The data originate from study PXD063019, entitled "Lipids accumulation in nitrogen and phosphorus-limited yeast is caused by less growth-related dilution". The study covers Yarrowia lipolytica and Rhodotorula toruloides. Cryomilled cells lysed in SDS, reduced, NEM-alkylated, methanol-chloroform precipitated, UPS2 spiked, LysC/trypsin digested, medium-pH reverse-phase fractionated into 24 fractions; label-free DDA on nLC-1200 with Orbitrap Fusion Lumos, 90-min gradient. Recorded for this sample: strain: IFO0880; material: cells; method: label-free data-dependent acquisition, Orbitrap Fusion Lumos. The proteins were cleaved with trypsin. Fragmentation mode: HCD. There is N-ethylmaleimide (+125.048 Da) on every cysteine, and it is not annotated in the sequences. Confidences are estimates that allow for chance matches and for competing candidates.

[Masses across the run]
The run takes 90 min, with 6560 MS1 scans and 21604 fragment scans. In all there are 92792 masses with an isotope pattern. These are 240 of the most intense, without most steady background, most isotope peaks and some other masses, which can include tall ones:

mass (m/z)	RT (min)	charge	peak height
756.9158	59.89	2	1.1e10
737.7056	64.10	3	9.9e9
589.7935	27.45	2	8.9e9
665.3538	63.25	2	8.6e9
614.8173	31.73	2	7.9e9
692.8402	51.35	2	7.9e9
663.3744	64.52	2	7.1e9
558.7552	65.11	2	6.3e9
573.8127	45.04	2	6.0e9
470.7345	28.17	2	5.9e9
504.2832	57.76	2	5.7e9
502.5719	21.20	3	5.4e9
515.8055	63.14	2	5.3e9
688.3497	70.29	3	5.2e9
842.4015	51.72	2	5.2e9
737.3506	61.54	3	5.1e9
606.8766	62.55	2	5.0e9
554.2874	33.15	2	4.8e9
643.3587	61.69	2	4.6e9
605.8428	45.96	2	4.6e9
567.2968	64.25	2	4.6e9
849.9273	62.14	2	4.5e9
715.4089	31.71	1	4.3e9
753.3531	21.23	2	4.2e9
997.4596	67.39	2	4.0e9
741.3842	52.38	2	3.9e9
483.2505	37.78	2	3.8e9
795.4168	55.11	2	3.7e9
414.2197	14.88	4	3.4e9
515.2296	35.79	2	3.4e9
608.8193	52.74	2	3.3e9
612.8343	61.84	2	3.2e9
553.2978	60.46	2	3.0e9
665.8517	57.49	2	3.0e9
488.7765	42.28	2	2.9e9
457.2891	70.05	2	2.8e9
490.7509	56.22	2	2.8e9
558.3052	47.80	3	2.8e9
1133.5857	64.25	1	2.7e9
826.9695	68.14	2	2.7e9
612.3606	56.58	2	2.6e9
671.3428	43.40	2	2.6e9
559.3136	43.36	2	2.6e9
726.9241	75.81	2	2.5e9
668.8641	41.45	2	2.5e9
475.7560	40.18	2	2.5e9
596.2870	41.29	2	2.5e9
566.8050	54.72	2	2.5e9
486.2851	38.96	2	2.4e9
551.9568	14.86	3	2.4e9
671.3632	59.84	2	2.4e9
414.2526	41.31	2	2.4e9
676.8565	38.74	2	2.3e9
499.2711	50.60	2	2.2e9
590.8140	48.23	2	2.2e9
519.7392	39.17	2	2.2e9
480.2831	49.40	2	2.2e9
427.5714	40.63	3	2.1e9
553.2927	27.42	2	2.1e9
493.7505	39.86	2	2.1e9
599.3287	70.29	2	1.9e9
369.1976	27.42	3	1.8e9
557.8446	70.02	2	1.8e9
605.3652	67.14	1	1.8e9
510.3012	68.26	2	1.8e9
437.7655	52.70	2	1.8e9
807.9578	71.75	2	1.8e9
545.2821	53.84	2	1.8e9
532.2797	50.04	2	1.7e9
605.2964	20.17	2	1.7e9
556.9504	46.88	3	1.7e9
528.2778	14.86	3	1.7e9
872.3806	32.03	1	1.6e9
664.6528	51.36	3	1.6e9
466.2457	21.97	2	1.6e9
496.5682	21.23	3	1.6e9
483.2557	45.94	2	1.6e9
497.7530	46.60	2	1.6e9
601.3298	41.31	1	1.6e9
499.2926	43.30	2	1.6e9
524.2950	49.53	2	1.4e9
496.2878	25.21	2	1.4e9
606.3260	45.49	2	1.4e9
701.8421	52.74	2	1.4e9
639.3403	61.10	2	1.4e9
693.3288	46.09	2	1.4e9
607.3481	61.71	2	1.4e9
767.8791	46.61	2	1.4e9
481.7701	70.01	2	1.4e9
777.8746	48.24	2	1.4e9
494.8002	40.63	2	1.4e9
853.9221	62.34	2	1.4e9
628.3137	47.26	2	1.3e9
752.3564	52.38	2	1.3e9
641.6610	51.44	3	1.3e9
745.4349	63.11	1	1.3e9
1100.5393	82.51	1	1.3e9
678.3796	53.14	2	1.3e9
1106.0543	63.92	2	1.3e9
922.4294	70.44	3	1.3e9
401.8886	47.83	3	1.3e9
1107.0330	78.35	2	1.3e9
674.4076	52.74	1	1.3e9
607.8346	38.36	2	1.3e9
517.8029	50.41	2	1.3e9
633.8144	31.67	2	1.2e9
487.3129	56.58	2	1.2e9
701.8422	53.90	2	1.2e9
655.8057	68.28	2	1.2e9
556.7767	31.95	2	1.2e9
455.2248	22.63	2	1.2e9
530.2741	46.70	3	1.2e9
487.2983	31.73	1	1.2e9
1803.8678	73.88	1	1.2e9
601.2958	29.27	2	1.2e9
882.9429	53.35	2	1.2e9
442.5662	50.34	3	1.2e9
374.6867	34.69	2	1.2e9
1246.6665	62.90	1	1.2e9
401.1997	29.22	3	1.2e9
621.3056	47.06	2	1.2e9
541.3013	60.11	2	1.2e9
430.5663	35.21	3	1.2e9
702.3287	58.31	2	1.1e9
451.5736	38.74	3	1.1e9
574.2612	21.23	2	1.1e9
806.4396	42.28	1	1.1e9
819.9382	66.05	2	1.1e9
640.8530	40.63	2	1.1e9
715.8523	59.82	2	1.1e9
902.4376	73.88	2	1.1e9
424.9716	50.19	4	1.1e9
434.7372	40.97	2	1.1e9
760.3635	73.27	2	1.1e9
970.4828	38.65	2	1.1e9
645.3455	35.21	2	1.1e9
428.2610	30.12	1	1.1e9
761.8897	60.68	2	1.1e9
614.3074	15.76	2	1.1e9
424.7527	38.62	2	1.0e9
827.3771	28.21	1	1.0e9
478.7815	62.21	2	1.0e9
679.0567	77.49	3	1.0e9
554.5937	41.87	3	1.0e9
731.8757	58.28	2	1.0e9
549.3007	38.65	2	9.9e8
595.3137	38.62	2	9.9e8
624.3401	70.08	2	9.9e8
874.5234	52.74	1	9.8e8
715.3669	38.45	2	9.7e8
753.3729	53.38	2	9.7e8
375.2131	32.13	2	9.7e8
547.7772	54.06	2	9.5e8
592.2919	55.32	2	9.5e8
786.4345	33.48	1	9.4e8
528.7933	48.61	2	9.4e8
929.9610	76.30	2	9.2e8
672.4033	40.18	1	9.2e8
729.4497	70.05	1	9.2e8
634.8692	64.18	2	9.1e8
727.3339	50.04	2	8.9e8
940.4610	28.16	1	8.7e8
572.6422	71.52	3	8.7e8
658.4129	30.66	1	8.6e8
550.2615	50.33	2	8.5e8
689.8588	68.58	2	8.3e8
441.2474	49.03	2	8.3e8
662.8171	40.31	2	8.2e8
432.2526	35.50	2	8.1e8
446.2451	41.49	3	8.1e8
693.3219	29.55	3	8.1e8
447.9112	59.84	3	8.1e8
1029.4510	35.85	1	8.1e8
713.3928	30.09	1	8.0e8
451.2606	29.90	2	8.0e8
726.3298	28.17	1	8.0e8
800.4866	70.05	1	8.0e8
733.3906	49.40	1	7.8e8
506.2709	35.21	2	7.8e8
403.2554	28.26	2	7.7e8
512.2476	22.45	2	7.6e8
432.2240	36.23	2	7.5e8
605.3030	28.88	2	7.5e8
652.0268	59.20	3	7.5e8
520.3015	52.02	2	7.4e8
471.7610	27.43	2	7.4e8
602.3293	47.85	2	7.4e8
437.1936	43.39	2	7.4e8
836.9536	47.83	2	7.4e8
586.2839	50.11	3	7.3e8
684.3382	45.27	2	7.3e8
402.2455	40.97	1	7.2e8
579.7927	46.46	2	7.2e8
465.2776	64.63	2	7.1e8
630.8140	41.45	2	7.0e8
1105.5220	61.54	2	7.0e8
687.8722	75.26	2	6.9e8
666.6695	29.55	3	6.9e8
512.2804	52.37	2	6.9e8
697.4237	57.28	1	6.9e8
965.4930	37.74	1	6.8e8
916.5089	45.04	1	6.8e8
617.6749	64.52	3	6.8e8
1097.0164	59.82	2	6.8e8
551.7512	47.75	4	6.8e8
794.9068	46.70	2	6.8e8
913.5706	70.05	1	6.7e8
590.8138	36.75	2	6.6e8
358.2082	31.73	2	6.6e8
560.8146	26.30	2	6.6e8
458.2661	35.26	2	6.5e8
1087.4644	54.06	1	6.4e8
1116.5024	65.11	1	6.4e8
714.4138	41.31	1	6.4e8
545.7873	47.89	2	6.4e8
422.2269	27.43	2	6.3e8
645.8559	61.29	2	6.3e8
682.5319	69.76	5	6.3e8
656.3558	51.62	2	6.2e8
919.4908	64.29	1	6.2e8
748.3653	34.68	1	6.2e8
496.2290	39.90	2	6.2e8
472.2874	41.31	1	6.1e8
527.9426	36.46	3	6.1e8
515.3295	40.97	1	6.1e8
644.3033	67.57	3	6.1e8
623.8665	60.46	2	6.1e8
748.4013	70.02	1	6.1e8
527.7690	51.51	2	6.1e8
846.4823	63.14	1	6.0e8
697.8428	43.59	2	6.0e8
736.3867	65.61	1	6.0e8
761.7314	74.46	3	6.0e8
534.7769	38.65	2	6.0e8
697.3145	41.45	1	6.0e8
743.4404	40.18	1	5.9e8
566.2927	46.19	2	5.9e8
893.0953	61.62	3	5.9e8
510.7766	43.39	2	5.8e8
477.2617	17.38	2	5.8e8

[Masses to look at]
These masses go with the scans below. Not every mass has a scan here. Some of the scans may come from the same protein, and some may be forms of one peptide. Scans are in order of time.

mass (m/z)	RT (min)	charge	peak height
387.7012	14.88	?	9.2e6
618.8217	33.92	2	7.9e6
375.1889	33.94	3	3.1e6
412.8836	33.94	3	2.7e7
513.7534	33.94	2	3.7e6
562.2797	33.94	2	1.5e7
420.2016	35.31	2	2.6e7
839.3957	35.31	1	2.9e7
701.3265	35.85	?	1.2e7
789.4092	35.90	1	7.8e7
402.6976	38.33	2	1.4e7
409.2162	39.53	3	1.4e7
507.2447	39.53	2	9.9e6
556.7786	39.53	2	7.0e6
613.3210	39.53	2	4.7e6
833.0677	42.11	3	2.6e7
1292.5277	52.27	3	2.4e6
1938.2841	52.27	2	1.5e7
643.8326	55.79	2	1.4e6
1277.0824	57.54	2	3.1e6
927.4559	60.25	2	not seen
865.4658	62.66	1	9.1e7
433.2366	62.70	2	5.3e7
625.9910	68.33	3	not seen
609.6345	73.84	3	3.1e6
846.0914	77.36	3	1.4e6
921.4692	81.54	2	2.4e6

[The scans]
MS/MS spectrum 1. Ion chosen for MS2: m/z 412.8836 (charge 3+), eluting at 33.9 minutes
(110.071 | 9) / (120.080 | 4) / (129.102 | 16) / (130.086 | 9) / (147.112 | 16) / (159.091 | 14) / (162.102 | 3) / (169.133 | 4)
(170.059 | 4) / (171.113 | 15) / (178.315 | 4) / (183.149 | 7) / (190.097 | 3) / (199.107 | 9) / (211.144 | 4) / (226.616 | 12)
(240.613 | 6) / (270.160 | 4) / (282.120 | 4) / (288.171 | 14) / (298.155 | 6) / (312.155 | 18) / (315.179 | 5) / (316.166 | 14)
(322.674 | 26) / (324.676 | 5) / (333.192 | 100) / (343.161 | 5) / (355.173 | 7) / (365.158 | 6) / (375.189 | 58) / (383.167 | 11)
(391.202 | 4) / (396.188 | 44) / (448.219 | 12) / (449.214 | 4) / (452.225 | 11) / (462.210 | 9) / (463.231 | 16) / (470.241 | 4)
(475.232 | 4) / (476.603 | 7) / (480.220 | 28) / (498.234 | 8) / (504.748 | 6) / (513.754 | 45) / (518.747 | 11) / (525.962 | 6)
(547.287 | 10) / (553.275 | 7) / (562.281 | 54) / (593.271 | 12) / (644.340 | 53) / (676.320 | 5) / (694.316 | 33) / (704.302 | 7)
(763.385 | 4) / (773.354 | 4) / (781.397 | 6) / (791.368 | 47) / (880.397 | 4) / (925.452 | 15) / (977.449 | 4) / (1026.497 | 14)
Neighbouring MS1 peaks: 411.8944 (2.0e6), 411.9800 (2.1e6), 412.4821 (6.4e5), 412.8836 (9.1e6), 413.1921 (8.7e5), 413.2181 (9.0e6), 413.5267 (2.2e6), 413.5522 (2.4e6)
Peptide matches:
* IPTGSHPVDWK - confident, 99%
Annotated peaks:
y1 147.112
y2 333.192
y3 448.219
y4 547.287
y5 644.340
y5^2 322.674
y6 781.397
y6^2 391.202
y8 925.452
y8^2 463.231
y9 1026.497
y9^2 513.754
y10^2 562.281
y10^3 375.189
b2 211.144
y1-H2O 129.102
y1-NH3 130.086
y2-H2O 315.179
y2-NH3 316.166
y6-H2O 763.385
y9-H2O^2 504.748
y10-H2O^2 553.275
a2 183.149
internal-PT-CO 171.113
internal-PT 199.107
internal-GSH 282.120
internal-PVD 312.155
internal-PTGS 343.161
internal-TGSH 383.167
internal-HPVD 449.214
internal-PTGSH 480.220
internal-PVDW 498.234
imm. H 110.071
imm. W 159.091

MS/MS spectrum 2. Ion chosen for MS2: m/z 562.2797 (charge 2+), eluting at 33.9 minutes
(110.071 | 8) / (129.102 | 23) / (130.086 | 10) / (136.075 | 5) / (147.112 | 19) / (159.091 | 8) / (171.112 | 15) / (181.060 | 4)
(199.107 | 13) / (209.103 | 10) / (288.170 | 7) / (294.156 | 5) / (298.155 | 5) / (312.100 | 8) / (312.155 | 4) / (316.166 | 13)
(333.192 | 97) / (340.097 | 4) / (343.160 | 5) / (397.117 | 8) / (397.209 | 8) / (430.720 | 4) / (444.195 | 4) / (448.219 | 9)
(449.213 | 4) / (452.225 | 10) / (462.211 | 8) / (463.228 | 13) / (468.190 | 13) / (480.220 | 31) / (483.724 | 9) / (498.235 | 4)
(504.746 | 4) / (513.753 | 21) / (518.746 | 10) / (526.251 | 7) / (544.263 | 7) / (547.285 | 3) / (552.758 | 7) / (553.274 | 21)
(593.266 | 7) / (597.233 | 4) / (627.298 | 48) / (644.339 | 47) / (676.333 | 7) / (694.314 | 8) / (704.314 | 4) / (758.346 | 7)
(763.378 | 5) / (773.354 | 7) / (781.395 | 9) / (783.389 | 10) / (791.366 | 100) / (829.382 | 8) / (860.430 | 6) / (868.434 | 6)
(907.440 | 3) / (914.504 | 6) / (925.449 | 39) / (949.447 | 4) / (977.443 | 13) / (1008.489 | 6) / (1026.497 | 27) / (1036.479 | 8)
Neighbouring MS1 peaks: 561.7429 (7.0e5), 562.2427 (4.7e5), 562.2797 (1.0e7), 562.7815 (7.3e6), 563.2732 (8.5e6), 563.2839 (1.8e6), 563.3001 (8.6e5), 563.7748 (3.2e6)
Against scan 1, the neutral mass is about 113.08 Da lighter. The two peak together, so the shorter may have broken off the longer in the ion source. Recurring here: scan 1's y3, y4, y5, y6, y8, y8^2, y9 and y9^2.
Peptide matches:
* PTGSHPVDWK - confident, 99%
Annotated peaks:
y1 147.112
y2 333.192
y3 448.219
y4 547.285
y5 644.339
y6 781.395
y7 868.434
y8 925.449
y8^2 463.228
y9 1026.497
y9^2 513.753
b2 199.107
b4 343.160
b5 480.220
b7 676.333
b8 791.366
b9 977.443
y1-H2O 129.102
y1-NH3 130.086
y2-NH3 316.166
y8-H2O 907.440
y9-H2O 1008.489
y9-H2O^2 504.746
b5-H2O 462.211
b8-H2O 773.354
a2 171.112
a5 452.225
a9 949.447
prec-H2O^2 553.274
internal-PVD 312.155
internal-HPVD 449.213
internal-PVDW 498.235
imm. H 110.071
imm. W 159.091

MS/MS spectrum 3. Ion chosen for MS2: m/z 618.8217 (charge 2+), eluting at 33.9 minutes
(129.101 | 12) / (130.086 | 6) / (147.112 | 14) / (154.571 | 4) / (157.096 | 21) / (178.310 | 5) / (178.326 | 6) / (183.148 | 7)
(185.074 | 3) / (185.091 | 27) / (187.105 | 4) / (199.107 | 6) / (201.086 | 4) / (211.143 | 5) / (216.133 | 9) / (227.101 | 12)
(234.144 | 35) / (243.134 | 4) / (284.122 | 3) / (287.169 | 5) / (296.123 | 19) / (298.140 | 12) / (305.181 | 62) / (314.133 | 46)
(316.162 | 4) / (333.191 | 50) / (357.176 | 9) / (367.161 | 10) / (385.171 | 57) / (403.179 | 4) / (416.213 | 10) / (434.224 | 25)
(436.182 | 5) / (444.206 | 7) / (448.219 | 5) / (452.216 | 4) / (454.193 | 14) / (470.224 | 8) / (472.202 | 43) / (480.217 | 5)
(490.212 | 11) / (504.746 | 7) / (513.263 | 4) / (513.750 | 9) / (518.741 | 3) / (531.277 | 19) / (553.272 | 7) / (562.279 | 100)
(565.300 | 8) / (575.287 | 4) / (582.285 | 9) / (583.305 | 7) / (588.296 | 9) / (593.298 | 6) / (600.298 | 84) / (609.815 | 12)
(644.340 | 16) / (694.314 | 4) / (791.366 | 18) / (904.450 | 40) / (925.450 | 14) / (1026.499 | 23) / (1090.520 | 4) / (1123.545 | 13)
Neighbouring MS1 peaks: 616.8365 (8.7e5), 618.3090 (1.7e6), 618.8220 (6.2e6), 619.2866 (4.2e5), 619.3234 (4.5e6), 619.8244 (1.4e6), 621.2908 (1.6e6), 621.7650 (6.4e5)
Same neutral mass as scan 1, at another charge and at about the same time. Recurring here: that scan's y1, y2, y3, y5, y8, y9, y9^2 and y10^2.
Peptide matches:
* IPTGSHPVDWK - confident, 99%
Annotated peaks:
y1 147.112
y2 333.191
y3 448.219
y5 644.340
y8 925.450
y9 1026.499
y9^2 513.750
y10 1123.545
y10^2 562.279
b2 211.143
b6 593.298
b9 904.450
b10 1090.520
y1-H2O 129.101
y1-NH3 130.086
y2-NH3 316.162
y9-H2O^2 504.746
y10-H2O^2 553.272
b6-H2O 575.287
a2 183.148
prec-H2O^2 609.815
internal-PTGSH 480.217

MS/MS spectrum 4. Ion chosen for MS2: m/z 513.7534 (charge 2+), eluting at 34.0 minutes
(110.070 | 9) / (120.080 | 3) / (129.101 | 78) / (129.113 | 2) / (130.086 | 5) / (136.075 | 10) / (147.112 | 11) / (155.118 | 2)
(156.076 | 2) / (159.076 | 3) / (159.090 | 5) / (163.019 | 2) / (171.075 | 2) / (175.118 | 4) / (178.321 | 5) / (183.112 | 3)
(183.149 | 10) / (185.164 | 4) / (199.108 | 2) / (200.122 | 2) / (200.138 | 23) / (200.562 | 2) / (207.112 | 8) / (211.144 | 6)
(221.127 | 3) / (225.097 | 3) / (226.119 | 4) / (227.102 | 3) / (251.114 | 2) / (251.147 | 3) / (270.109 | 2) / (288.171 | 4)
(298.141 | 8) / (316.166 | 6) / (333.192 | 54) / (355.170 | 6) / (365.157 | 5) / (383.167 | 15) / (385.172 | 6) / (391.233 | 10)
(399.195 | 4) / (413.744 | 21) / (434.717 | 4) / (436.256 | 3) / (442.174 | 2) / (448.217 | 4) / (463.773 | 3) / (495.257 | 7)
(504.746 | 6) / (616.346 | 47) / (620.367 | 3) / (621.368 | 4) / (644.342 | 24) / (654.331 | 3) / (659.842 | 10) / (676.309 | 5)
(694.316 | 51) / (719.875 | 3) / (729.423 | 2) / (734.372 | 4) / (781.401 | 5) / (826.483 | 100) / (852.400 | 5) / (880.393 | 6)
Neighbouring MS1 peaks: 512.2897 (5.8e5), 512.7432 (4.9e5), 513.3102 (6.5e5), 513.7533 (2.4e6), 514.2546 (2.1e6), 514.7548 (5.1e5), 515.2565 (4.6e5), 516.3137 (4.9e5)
Relative to scan 2, this peptide measures about 97.05 Da lighter. The two peak together, so the shorter may have broken off the longer in the ion source. Shared peaks include that scan's y1, y2, y3, y5 and y6. Shifted by that mass: that scan's b5 to 383.167 (b4 here), b8 to 694.316 (b7 here), b9 to 880.393 (b8 here).
Peptide matches:
* TGSHPVDWK - confident, 99%
Annotated peaks:
y1 147.112
y2 333.192
y3 448.217
y5 644.342
y6 781.401
y7^2 434.717
b2 159.076
b4 383.167
b7 694.316
b8 880.393
y1-H2O 129.101
y1-NH3 130.086
y2-NH3 316.166
b4-H2O 365.157
b7-H2O 676.309
a4 355.170
a8 852.400
prec-H2O^2 504.746
imm. H 110.070
imm. W 159.090

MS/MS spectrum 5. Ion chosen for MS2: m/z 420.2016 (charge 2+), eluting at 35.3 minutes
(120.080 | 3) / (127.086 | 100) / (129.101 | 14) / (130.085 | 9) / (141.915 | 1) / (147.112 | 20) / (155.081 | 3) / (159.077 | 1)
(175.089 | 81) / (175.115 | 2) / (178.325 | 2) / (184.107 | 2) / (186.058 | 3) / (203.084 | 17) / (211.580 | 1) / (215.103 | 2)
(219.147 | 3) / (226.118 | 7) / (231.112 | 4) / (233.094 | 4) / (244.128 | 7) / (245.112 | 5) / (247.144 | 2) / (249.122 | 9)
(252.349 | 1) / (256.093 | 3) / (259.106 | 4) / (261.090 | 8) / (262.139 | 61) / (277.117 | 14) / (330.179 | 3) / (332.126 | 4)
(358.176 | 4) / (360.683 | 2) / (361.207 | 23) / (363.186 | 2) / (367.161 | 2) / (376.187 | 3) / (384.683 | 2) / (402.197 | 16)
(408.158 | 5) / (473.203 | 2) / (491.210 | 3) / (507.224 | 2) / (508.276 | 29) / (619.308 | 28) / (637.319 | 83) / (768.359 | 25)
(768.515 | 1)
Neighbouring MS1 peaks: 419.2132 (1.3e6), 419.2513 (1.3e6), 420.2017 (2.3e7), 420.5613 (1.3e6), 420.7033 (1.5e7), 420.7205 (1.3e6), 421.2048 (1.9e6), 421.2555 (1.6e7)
Peptide matches:
* AMEFVDK - confident, 99%
Annotated peaks:
y1 147.112
y2 262.139
y3 361.207
y4 508.276
y5 637.319
y6 768.359
y6^2 384.683
b2 203.084
b3 332.126
y1-H2O 129.101
y1-NH3 130.085
y2-H2O 244.128
y2-NH3 245.112
y5-H2O 619.308
a2 175.089
internal-VD 215.103
internal-FV-CO 219.147
internal-ME-CO 233.094
internal-FV 247.144
internal-EF-CO 249.122
internal-EF-H2O 259.106
internal-ME 261.090
internal-EF 277.117
internal-EFV-H2O 358.176
internal-EFV 376.187
internal-MEF 408.158
internal-EFVD 491.210
internal-MEFV 507.224
imm. F 120.080

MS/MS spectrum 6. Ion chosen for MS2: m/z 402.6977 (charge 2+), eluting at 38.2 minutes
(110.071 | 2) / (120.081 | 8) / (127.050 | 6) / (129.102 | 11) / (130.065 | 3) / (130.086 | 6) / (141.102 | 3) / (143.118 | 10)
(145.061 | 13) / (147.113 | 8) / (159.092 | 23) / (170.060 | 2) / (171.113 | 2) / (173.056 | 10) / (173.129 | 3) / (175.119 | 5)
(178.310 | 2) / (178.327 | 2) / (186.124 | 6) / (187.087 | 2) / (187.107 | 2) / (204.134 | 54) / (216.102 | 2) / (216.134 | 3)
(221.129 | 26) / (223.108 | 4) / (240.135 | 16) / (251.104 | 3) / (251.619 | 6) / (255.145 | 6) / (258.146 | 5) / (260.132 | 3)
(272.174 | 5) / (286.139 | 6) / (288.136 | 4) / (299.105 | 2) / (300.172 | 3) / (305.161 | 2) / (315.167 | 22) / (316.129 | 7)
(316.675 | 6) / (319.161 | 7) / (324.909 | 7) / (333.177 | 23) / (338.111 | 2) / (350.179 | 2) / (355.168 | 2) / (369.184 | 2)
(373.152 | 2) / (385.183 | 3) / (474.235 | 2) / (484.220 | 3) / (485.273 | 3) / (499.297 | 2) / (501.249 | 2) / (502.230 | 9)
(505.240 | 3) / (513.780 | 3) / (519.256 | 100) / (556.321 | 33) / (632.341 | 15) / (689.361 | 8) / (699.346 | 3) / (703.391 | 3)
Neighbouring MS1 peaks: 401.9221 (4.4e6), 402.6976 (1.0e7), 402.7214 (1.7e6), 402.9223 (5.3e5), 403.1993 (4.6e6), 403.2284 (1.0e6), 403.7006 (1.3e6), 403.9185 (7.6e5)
Peptide matches:
* DGLWEGK - probable, 95%
Annotated peaks:
y1 147.113
y2 204.134
y3 333.177
y4 519.256
y4^2 260.132
y5 632.341
y5^2 316.675
y6 689.361
b2 173.056
b3 286.139
y1-H2O 129.102
y1-NH3 130.086
y2-H2O 186.124
y2-NH3 187.107
y3-H2O 315.167
y4-H2O 501.249
y4-NH3 502.230
y4-NH3^2 251.619
a2 145.061
a3 258.146
internal-GL-CO 143.118
internal-GL 171.113
internal-LW-CO 272.174
internal-WE-CO 288.136
internal-LW 300.172
internal-WE 316.129
internal-WEG 373.152
imm. W 159.092

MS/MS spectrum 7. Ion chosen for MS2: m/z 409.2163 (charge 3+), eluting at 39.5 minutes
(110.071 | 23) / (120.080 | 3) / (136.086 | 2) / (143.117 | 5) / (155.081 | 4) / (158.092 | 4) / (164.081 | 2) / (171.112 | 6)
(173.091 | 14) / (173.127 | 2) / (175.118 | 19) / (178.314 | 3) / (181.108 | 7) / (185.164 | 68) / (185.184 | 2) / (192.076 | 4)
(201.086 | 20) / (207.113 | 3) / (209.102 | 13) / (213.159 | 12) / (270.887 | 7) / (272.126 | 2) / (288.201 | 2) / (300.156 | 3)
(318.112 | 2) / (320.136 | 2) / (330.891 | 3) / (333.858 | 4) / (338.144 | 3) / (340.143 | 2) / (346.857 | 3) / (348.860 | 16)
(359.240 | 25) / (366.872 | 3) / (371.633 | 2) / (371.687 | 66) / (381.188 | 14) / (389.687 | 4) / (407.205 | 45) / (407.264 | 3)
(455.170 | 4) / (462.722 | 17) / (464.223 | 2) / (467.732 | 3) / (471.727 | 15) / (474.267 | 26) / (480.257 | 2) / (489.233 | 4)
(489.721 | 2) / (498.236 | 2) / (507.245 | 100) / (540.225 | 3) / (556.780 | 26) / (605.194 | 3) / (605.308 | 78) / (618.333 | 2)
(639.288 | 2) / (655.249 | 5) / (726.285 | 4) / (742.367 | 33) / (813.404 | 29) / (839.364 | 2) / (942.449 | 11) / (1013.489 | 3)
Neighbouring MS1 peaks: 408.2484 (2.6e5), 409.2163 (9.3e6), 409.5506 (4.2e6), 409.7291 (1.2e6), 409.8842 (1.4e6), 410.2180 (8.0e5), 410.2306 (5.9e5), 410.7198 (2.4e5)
Peptide matches:
* LVAEAHMDALR - confident, 99%
Annotated peaks:
y1 175.118
y2 288.201
y3 359.240
y4 474.267
y5 605.308
y6 742.367
y6^2 371.687
y7 813.404
y7^2 407.205
y8 942.449
y8^2 471.727
y9 1013.489
y9^2 507.245
y10^2 556.780
b2 213.159
y1-NH3 158.092
y8-H2O^2 462.722
y9-H2O^2 498.236
a2 185.164
internal-VA-CO 143.117
internal-VA 171.112
internal-AE-CO 173.091
internal-AH-CO 181.108
internal-AE 201.086
internal-AH 209.102
internal-AEA 272.126
internal-VAE 300.156
internal-MDA 318.112
internal-EAH-H2O 320.136
internal-EAH 338.144
internal-AHM 340.143
internal-AHMD 455.170
imm. H 110.071

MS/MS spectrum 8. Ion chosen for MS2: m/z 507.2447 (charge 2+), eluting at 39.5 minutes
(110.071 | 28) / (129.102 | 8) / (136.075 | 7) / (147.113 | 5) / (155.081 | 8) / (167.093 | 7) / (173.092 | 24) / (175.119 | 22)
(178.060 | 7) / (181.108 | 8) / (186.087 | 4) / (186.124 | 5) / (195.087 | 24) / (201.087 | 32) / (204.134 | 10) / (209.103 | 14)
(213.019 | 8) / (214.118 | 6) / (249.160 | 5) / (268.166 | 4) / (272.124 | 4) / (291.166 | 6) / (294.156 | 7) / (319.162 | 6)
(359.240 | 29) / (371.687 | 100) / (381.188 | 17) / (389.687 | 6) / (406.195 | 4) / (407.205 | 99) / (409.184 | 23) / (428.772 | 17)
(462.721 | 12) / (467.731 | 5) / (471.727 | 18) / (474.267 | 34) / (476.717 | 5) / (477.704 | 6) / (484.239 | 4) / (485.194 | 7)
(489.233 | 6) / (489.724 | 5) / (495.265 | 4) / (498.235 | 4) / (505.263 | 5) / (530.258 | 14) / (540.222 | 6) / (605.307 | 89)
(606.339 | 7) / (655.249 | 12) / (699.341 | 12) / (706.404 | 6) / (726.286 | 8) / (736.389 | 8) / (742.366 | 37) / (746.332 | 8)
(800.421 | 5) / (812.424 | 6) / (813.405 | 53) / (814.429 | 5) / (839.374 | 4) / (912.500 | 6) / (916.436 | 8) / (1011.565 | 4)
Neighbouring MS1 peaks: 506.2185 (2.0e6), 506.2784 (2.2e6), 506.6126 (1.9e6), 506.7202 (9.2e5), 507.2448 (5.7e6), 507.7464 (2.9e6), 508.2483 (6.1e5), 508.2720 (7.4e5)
Against scan 7, the neutral mass is about 212.15 Da lighter. The two peak together, so the shorter may have broken off the longer in the ion source. Shared peaks include that scan's y3, y4, y5, y6, y6^2, y7, y7^2 and y8^2.
Peptide matches:
* AEAHMDALR - confident, 99%
Annotated peaks:
y1 175.119
y3 359.240
y4 474.267
y5 605.307
y6 742.366
y6^2 371.687
y7 813.405
y7^2 407.205
y8^2 471.727
b2 201.087
b3 272.124
b4 409.184
b5 540.222
b6 655.249
b7 726.286
b8 839.374
y8-H2O^2 462.721
a2 173.092
a4 381.188
prec-H2O^2 498.235
internal-AH-CO 181.108
internal-AH 209.103
imm. H 110.071

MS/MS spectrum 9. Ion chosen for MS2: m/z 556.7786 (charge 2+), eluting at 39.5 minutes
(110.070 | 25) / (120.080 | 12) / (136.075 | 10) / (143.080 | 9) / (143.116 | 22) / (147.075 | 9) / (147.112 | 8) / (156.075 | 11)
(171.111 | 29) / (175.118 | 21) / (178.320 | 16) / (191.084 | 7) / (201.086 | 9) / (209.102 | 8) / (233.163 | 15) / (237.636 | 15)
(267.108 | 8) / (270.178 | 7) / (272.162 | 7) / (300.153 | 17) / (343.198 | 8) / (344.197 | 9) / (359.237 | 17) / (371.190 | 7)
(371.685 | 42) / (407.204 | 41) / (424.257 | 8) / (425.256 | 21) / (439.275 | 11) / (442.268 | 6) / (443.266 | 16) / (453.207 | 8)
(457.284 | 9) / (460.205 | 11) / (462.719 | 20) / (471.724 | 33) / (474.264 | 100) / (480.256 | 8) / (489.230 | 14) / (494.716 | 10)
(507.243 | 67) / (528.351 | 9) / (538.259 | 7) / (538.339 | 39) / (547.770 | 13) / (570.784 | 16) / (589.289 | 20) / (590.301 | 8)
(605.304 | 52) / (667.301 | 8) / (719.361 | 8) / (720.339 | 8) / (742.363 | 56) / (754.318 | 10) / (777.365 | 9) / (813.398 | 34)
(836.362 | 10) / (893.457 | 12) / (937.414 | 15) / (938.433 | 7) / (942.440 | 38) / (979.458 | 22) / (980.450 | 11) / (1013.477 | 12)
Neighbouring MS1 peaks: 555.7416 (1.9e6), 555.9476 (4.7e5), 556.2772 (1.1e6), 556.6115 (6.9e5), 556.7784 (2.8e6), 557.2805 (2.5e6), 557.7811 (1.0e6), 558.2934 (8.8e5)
Relative to scan 8, the neutral mass is about 99.07 Da heavier. The two peak together, so the shorter may have broken off the longer in the ion source. The peaks in common include that scan's y3, y4, y5, y6, y6^2, y7, y7^2 and y8^2. Shifted by that mass: scan 8's b2 to 300.153 (b3 here), b3 to 371.190 (b4 here), b6 to 754.318 (b7 here), b8 to 938.433 (b9 here).
Peptide matches:
* VAEAHMDALR - confident, 99%
Annotated peaks:
y1 175.118
y3 359.237
y4 474.264
y5 605.304
y6 742.363
y6^2 371.685
y7 813.398
y7^2 407.204
y8 942.440
y8^2 471.724
y9 1013.477
y9^2 507.243
b2 171.111
b3 300.153
b4 371.190
b7 754.318
b9 938.433
y8-H2O^2 462.719
a2 143.116
a4 343.198
prec-H2O^2 547.770
internal-AE 201.086
internal-AH 209.102
imm. H 110.070

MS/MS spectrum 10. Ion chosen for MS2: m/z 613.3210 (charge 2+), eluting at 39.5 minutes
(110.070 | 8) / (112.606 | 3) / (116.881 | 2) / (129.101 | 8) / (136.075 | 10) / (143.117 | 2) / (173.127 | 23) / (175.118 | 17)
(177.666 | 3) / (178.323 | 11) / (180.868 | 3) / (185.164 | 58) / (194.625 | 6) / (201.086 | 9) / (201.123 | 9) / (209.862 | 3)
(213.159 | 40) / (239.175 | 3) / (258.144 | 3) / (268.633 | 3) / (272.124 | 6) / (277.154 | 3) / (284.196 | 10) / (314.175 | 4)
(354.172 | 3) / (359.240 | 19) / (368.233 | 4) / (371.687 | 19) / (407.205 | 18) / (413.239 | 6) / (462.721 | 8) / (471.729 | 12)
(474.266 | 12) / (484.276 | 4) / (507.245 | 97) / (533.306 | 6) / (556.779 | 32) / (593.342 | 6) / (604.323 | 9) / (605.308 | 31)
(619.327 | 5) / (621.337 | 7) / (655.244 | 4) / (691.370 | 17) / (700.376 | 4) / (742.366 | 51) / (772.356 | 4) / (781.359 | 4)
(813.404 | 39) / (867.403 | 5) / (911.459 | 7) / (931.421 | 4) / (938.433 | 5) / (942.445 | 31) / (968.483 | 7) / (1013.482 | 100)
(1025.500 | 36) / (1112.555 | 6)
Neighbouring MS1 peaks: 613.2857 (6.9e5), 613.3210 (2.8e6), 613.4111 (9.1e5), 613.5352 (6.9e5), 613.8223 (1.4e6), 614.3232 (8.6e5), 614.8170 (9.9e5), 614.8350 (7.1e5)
The same neutral mass as scan 7, in a different charge state and at about the same time. The peaks in common include scan 7's y6^2, y7, y7^2, y8, y8^2, y9, y9^2 and y10^2.
Peptide matches:
* LVAEAHMDALR - confident, 99%
Annotated peaks:
y1 175.118
y3 359.240
y4 474.266
y5 605.308
y6 742.366
y6^2 371.687
y7 813.404
y7^2 407.205
y8 942.445
y8^2 471.729
y9 1013.482
y9^2 507.245
y10 1112.555
y10^2 556.779
b2 213.159
b3 284.196
b4 413.239
b5 484.276
b6 621.337
b8 867.403
b9 938.433
y8-H2O^2 462.721
a2 185.164
a6 593.342
internal-AE 201.086
internal-AEA 272.124
imm. H 110.070

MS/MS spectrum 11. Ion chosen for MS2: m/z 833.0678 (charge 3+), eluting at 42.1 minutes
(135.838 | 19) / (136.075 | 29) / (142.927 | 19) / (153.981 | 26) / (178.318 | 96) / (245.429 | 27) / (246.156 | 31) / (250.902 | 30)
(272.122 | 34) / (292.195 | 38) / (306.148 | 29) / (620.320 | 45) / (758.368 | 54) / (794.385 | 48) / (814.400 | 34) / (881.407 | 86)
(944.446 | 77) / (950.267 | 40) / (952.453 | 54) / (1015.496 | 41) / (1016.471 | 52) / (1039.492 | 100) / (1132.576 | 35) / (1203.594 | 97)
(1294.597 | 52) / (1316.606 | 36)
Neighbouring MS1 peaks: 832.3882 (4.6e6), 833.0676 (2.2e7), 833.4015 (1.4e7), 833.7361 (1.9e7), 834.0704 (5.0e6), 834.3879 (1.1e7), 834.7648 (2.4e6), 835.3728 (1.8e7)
Peptide matches:
* ASSSSSSTRPLAAPSASASSSSNPFR - probable, 90%
Annotated peaks:
y5 620.320
y7 794.385
y8 881.407
y9 952.453
y10 1039.492
y13 1294.597
b12 1132.576
b13 1203.594

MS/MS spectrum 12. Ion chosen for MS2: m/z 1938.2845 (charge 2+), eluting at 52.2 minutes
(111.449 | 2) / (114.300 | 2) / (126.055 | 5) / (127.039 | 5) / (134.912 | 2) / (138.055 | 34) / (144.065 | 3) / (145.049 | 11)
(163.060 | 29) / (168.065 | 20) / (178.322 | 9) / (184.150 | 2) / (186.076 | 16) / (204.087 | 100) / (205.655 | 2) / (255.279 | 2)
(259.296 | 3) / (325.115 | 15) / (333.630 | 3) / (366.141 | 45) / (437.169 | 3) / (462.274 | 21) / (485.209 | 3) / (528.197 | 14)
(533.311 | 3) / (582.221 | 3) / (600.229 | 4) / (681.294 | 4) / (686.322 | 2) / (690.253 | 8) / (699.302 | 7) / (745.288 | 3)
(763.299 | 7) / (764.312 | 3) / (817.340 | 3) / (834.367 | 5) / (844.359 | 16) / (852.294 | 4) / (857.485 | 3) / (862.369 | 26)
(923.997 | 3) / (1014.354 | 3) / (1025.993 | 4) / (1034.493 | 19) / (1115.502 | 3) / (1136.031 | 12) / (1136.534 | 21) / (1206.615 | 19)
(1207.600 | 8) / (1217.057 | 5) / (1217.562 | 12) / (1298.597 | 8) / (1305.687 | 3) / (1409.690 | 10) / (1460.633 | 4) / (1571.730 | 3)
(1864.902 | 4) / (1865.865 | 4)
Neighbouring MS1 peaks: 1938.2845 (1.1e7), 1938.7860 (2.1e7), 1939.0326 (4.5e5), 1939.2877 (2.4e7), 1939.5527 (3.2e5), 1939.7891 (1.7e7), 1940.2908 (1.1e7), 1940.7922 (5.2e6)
Peptide matches:
* YDGTYYVPGNTTAPAFK with an N-glycan of about 2011 Da, composition not settled - probable, 90%
Annotated peaks:
y4 462.274
y5 533.311
b4 437.169
b5 600.229
b6 763.299
b7 862.369
b5-H2O 582.221
b6-H2O 745.288
b7-H2O 844.359
a7 834.367
HexNAc fragment 138.055
HexNAc fragment 144.065
HexNAc-2H2O 168.065
HexNAc-H2O 186.076
HexNAc 204.087
HexHexNAc 366.141
Hex2HexNAc 528.197
Y1^2 1034.493
Y2^2 1136.031
Y3^2 1217.057
Y0 1864.902
internal-GTYY 485.209
Y2^2 iso1 1136.534
Y3^2 iso1 1217.562

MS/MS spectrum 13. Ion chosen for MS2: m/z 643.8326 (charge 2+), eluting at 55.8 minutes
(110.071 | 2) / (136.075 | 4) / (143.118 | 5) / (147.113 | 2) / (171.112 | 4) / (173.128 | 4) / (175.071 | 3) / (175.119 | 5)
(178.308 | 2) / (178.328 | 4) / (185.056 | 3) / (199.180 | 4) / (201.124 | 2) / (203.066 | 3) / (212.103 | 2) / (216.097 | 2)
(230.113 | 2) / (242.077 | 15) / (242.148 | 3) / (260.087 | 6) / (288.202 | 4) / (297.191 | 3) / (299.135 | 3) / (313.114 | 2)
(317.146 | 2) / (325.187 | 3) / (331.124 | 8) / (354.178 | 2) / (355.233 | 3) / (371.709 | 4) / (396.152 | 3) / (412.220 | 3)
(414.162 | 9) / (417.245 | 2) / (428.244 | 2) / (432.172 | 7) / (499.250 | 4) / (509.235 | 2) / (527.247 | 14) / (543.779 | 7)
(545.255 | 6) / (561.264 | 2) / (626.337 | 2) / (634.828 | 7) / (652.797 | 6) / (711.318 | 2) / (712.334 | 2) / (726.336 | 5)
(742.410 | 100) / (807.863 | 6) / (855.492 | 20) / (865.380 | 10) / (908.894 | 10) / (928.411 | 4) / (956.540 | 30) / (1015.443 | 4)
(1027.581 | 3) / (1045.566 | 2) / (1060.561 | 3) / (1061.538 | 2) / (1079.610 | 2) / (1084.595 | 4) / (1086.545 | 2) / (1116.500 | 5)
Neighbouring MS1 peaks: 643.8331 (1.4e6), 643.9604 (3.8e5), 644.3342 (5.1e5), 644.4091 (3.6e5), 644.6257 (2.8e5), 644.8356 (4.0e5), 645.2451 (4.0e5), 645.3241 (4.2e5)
Peptide matches:
* DSGATLPVEEIR - confident, 99%
Annotated peaks:
y1 175.119
y2 288.202
y3 417.245
y6 742.410
y6^2 371.709
y7 855.492
y8 956.540
y9 1027.581
y10 1084.595
b2 203.066
b3 260.087
b4 331.124
b5 432.172
b6 545.255
b2-H2O 185.056
b3-H2O 242.077
b4-H2O 313.114
b5-H2O 414.162
b6-H2O 527.247
a2 175.071
prec-H2O^2 634.828
internal-GAT-H2O 212.103
internal-SGA 216.097
internal-GAT 230.113
internal-SGAT 317.146

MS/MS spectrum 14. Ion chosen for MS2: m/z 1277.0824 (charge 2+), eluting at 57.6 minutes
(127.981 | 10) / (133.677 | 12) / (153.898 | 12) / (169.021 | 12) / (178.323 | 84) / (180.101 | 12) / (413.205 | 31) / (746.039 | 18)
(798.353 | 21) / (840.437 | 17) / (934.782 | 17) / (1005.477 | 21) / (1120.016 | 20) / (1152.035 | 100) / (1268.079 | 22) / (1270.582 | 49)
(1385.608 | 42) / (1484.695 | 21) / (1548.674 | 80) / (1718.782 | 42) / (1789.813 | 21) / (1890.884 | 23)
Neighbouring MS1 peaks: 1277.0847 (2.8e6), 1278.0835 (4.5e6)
Peptide matches:
* YSPSVETAGIYDSSANLNQM[+15.9949]AYR - probable, 90%
Annotated peaks:
y6 798.353
y11 1270.582
y12 1385.608
y13 1548.674
y15 1718.782
y16 1789.813
y17 1890.884
y21^2 1152.035
b10 1005.477
prec-H2O^2 1268.079
internal-PSVE 413.205

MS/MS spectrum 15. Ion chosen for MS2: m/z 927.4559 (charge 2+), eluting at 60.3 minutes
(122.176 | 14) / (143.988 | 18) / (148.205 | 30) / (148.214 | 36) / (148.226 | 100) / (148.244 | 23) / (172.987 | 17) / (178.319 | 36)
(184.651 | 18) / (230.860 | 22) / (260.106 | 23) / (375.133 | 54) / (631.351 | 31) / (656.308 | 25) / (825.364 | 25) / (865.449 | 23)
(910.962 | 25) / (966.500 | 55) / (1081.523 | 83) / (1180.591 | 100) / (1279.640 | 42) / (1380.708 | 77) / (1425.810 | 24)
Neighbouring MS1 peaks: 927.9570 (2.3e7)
Peptide matches:
* MQDVTVVDTYAGAGGLTR - confident, 99%
Annotated peaks:
y7 631.351
y9 865.449
y10 966.500
y11 1081.523
y12 1180.591
y14 1380.708
b2 260.106
b3 375.133
b6-H2O 656.308

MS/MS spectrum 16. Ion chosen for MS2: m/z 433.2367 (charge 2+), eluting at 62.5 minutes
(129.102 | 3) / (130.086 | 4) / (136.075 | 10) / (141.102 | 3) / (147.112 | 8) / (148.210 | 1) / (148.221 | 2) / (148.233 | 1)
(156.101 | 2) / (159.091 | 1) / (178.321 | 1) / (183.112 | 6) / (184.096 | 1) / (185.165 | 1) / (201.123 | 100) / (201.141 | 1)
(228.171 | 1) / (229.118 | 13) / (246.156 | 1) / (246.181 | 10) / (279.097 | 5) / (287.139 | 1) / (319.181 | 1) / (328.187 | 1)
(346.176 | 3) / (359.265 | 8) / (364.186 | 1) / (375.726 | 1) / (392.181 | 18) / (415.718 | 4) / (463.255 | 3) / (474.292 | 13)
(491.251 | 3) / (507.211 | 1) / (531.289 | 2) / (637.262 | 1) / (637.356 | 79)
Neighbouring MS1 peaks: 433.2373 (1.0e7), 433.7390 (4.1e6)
Peptide matches:
* DLYDLVK - confident, 99%
Annotated peaks:
y1 147.112
y2 246.181
y3 359.265
y4 474.292
y5 637.356
y5^2 319.181
y6^2 375.726
b2 229.118
b3 392.181
b4 507.211
y1-H2O 129.102
y1-NH3 130.086
y2-H2O 228.171
a2 201.123
a3 364.186
internal-YD 279.097
internal-DLV 328.187
internal-YDLV 491.251
imm. Y 136.075

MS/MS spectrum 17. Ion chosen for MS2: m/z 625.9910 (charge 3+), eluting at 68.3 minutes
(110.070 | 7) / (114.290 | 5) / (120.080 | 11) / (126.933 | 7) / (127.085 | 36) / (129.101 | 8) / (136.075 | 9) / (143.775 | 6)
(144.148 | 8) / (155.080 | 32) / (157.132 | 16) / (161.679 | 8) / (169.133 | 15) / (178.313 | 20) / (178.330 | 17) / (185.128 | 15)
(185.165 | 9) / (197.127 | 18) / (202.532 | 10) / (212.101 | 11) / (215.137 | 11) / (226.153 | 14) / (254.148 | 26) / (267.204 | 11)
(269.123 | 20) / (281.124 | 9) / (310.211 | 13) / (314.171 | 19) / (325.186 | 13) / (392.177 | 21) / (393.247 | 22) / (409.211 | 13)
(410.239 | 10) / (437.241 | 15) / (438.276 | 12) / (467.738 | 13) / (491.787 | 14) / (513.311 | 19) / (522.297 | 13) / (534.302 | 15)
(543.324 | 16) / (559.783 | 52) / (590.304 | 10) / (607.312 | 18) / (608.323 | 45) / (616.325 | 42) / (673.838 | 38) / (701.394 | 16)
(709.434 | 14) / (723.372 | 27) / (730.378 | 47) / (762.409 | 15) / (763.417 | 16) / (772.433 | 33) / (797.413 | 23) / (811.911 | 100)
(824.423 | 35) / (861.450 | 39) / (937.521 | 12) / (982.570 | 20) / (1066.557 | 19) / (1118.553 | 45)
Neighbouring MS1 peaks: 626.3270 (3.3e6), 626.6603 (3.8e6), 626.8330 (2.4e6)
Peptide matches:
* GPVYIDLPSHSLSTFSR - confident, 99%
Annotated peaks:
y7 797.413
y8^2 467.738
y10 1118.553
y10^2 559.783
y11^2 616.325
y12^2 673.838
y13^2 730.378
y14^2 811.911
y15^2 861.450
b2 155.080
b3 254.148
y11-H2O^2 607.312
a2 127.085
a3 226.153
internal-PV-CO 169.133
internal-PV 197.127
internal-YID 392.177
imm. H 110.070
imm. F 120.080
imm. Y 136.075

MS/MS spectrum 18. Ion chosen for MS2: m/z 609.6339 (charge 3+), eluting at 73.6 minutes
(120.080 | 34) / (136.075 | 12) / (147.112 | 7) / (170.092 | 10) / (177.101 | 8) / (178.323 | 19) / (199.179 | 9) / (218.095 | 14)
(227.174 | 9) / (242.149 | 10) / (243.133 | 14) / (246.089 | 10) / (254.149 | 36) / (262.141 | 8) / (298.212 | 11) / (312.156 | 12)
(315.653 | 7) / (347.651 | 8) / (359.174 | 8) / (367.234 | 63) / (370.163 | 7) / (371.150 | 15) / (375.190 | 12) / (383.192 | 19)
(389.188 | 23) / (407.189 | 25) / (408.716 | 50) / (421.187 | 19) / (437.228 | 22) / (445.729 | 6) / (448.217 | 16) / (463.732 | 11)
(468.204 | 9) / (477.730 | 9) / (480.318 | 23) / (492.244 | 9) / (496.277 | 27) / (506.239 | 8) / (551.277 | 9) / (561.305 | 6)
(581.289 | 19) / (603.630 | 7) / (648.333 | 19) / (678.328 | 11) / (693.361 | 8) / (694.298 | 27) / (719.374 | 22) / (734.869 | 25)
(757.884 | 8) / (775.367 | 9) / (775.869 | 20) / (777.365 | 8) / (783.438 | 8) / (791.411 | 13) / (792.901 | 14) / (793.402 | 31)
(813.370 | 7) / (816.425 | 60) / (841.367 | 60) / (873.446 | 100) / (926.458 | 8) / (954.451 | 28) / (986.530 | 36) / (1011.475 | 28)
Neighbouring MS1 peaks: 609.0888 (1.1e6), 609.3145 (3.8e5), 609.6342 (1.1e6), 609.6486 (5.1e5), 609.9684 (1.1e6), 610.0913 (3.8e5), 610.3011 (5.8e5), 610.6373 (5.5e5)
Peptide matches:
* GRFEM[+15.9949]GFLGPASLWDK - confident, 99%
Annotated peaks:
y1 147.112
y2 262.141
y3 448.217
y4 561.305
y5 648.333
y6 719.374
y7 816.425
y7^2 408.716
y8 873.446
y8^2 437.228
y9 986.530
b6 694.298
b6^2 347.651
b7 841.367
b7^2 421.187
b8 954.451
b8^2 477.730
b9 1011.475
b9^2 506.239
b7-CH4SO 777.365
a7 813.370
a8 926.458
prec-H2O^3 603.630
imm. F 120.080

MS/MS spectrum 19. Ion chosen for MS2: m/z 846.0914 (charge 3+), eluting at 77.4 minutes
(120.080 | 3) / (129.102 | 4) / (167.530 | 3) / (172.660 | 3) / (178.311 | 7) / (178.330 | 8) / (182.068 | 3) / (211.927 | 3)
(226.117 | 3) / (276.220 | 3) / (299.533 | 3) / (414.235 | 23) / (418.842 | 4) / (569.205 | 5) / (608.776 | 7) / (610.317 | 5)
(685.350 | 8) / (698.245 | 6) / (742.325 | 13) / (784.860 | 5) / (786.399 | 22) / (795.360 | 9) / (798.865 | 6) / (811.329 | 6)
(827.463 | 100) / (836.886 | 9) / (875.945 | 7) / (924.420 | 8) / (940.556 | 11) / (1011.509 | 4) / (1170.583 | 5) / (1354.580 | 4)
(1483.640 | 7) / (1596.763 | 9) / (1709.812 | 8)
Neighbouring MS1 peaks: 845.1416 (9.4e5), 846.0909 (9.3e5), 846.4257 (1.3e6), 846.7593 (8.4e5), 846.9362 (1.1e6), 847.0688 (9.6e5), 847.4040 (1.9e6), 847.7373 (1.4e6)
Peptide matches:
* KQEADLTPQCDELIPAAEQLAK - probable, 90%
Annotated peaks:
y8 827.463
y8^2 414.235
y9 940.556
y15^2 875.945
b6 685.350
b7 786.399
b9 1011.509
b11 1354.580
b12 1483.640
b12^2 742.325
b13^2 798.865
b14 1709.812
y1-H2O 129.102
b2-H2O^2 120.080
internal-PQ 226.117
internal-PQCD 569.205
internal-PAAEQL 610.317
internal-PQCDE 698.245
internal-PQCDEL 811.329

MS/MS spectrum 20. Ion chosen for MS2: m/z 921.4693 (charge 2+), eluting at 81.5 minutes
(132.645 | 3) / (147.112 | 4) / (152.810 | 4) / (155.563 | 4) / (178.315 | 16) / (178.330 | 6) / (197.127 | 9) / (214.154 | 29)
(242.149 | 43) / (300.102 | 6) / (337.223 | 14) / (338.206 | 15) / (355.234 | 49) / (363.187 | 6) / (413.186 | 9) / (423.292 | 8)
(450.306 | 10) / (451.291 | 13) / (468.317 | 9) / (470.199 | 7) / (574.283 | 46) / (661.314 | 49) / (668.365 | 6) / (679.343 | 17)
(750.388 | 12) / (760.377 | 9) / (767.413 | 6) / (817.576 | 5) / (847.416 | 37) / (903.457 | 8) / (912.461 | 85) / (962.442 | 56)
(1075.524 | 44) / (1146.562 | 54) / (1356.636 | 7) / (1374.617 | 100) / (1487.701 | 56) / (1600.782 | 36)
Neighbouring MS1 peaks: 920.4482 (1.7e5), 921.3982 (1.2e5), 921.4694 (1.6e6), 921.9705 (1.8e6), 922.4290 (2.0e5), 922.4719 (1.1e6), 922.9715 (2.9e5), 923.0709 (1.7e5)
Peptide matches:
* QLLLCAIDSVSPNSEK - confident, 99%
Annotated peaks:
y1 147.112
y3 363.187
y5 574.283
y6 661.314
y7 760.377
y8 847.416
y9 962.442
y10 1075.524
y11 1146.562
y12 1374.617
y13 1487.701
y14 1600.782
b2 242.149
b3 355.234
b4 468.317
b6 767.413
b3-H2O 337.223
b3-NH3 338.206
b4-H2O 450.306
b4-NH3 451.291
b5-NH3 679.343
b6-NH3 750.388
a2 214.154
prec-H2O^2 912.461
internal-CA 300.102
internal-LCA 413.186

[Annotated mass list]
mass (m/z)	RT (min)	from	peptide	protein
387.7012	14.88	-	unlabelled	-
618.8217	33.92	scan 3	IPTGSHPVDWK	glucan 1,3-beta-glucosidase (A0A0K3C9I2)
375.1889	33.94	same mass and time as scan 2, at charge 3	PTGSHPVDWK	glucan 1,3-beta-glucosidase (A0A0K3C9I2)
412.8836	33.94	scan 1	IPTGSHPVDWK	glucan 1,3-beta-glucosidase (A0A0K3C9I2)
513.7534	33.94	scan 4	TGSHPVDWK	glucan 1,3-beta-glucosidase (A0A0K3C9I2)
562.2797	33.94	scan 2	PTGSHPVDWK	glucan 1,3-beta-glucosidase (A0A0K3C9I2)
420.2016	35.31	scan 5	AMEFVDK	BY PROTMAP: gi|472580858|gb|EMS18625.1| 26S proteasome regulatory subunit N5 [Rhodosporidium toruloides NP11] gi|647403496|emb|CDR49610.1| RHTO0S28e01618g1_1 [Rhodosporidium toruloides] (A0A0K3CE45)
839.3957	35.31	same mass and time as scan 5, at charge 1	AMEFVDK	BY PROTMAP: gi|472580858|gb|EMS18625.1| 26S proteasome regulatory subunit N5 [Rhodosporidium toruloides NP11] gi|647403496|emb|CDR49610.1| RHTO0S28e01618g1_1 [Rhodosporidium toruloides] (A0A0K3CE45)
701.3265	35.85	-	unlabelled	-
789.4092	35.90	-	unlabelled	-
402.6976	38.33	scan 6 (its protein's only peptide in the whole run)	DGLWEGK	BY PROTMAP: gi|472583525|gb|EMS21158.1| galactose-proton symport [Rhodosporidium toruloides NP11] gi|647396887|emb|CDR39548.1| RHTO0S04e06304g1_1 [Rhodosporidium toruloides] (A0A0K3C6X8) (rests on one peptide)
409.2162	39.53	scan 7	LVAEAHMDALR	glucan 1,3-beta-glucosidase (A0A0K3C9I2)
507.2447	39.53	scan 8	AEAHMDALR	glucan 1,3-beta-glucosidase (A0A0K3C9I2)
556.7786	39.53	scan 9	VAEAHMDALR	glucan 1,3-beta-glucosidase (A0A0K3C9I2)
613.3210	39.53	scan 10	LVAEAHMDALR	glucan 1,3-beta-glucosidase (A0A0K3C9I2)
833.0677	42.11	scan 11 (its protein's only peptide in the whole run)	ASSSSSSTRPLAAPSASASSSSNPFR	DNA replication regulator SLD2 (A0A0K3CJE9) (rests on one peptide)
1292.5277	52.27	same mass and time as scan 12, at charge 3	YDGTYYVPGNTTAPAFK carrying about 2011 Da of N-glycan of unsettled composition	glucan 1,3-beta-glucosidase (A0A0K3C9I2)
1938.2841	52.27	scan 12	YDGTYYVPGNTTAPAFK, glycosylated (about 2011 Da of glycan, composition uncertain)	glucan 1,3-beta-glucosidase (A0A0K3C9I2)
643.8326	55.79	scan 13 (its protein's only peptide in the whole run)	DSGATLPVEEIR	Uncharacterized protein (A0A0K3CB89) (rests on one peptide)
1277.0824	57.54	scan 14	YSPSVETAGIYDSSANLNQM[+15.9949]AYR	glucan 1,3-beta-glucosidase (A0A0K3C9I2)
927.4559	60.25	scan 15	MQDVTVVDTYAGAGGLTR	rRNA adenine N(6)-methyltransferase (A0A0K3CQG8)
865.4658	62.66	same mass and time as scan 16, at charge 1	DLYDLVK	BY PROTMAP: gi|472580858|gb|EMS18625.1| 26S proteasome regulatory subunit N5 [Rhodosporidium toruloides NP11] gi|647403496|emb|CDR49610.1| RHTO0S28e01618g1_1 [Rhodosporidium toruloides] (A0A0K3CE45)
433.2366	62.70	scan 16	DLYDLVK	BY PROTMAP: gi|472580858|gb|EMS18625.1| 26S proteasome regulatory subunit N5 [Rhodosporidium toruloides NP11] gi|647403496|emb|CDR49610.1| RHTO0S28e01618g1_1 [Rhodosporidium toruloides] (A0A0K3CE45)
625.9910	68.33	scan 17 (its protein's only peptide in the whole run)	GPVYIDLPSHSLSTFSR	BY PROTMAP: gi|472580907|gb|EMS18674.1| mitochondrial metallopeptidase [Rhodosporidium toruloides NP11] gi|647403447|emb|CDR49561.1| RHTO0S28e00474g1_1 [Rhodosporidium toruloides] (A0A0K3CE38) (rests on one peptide)
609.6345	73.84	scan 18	GRFEM[+15.9949]GFLGPASLWDK	rRNA adenine N(6)-methyltransferase (A0A0K3CQG8)
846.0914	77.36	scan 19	KQEADLTPQCDELIPAAEQLAK	BY PROTMAP: gi|472580858|gb|EMS18625.1| 26S proteasome regulatory subunit N5 [Rhodosporidium toruloides NP11] gi|647403496|emb|CDR49610.1| RHTO0S28e01618g1_1 [Rhodosporidium toruloides] (A0A0K3CE45)
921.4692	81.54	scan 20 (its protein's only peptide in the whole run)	QLLLCAIDSVSPNSEK	Nucleolar protein 2 (A0A0K3CP38) (rests on one peptide)

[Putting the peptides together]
- Scans 1, 2, 3, 4, 7, 8, 9, 10, 12 and 14: 8 peptides of glucan 1,3-beta-glucosidase (FGENESH: predicted gene_4.41, A0A0K3C9I2). These scans cover residues 112-134, 241-251, 625-641 and 665-675 of its 948 residues.
- Scans 5, 16 and 19: 3 peptides of BY PROTMAP: gi|472580858|gb|EMS18625.1| 26S proteasome regulatory subunit N5 [Rhodosporidium toruloides NP11] gi|647403496|emb|CDR49610.1| RHTO0S28e01618g1_1 [Rhodosporidium toruloides] (FGENESH: predicted gene_5.201, A0A0K3CE45). These scans cover residues 10-31, 103-109 and 295-301 of its 465 residues.
- Scans 15 and 18: 2 peptides of rRNA adenine N(6)-methyltransferase (FGENESH: predicted gene_16.130, A0A0K3CQG8). These scans cover residues 106-123 and 228-243 of its 392 residues.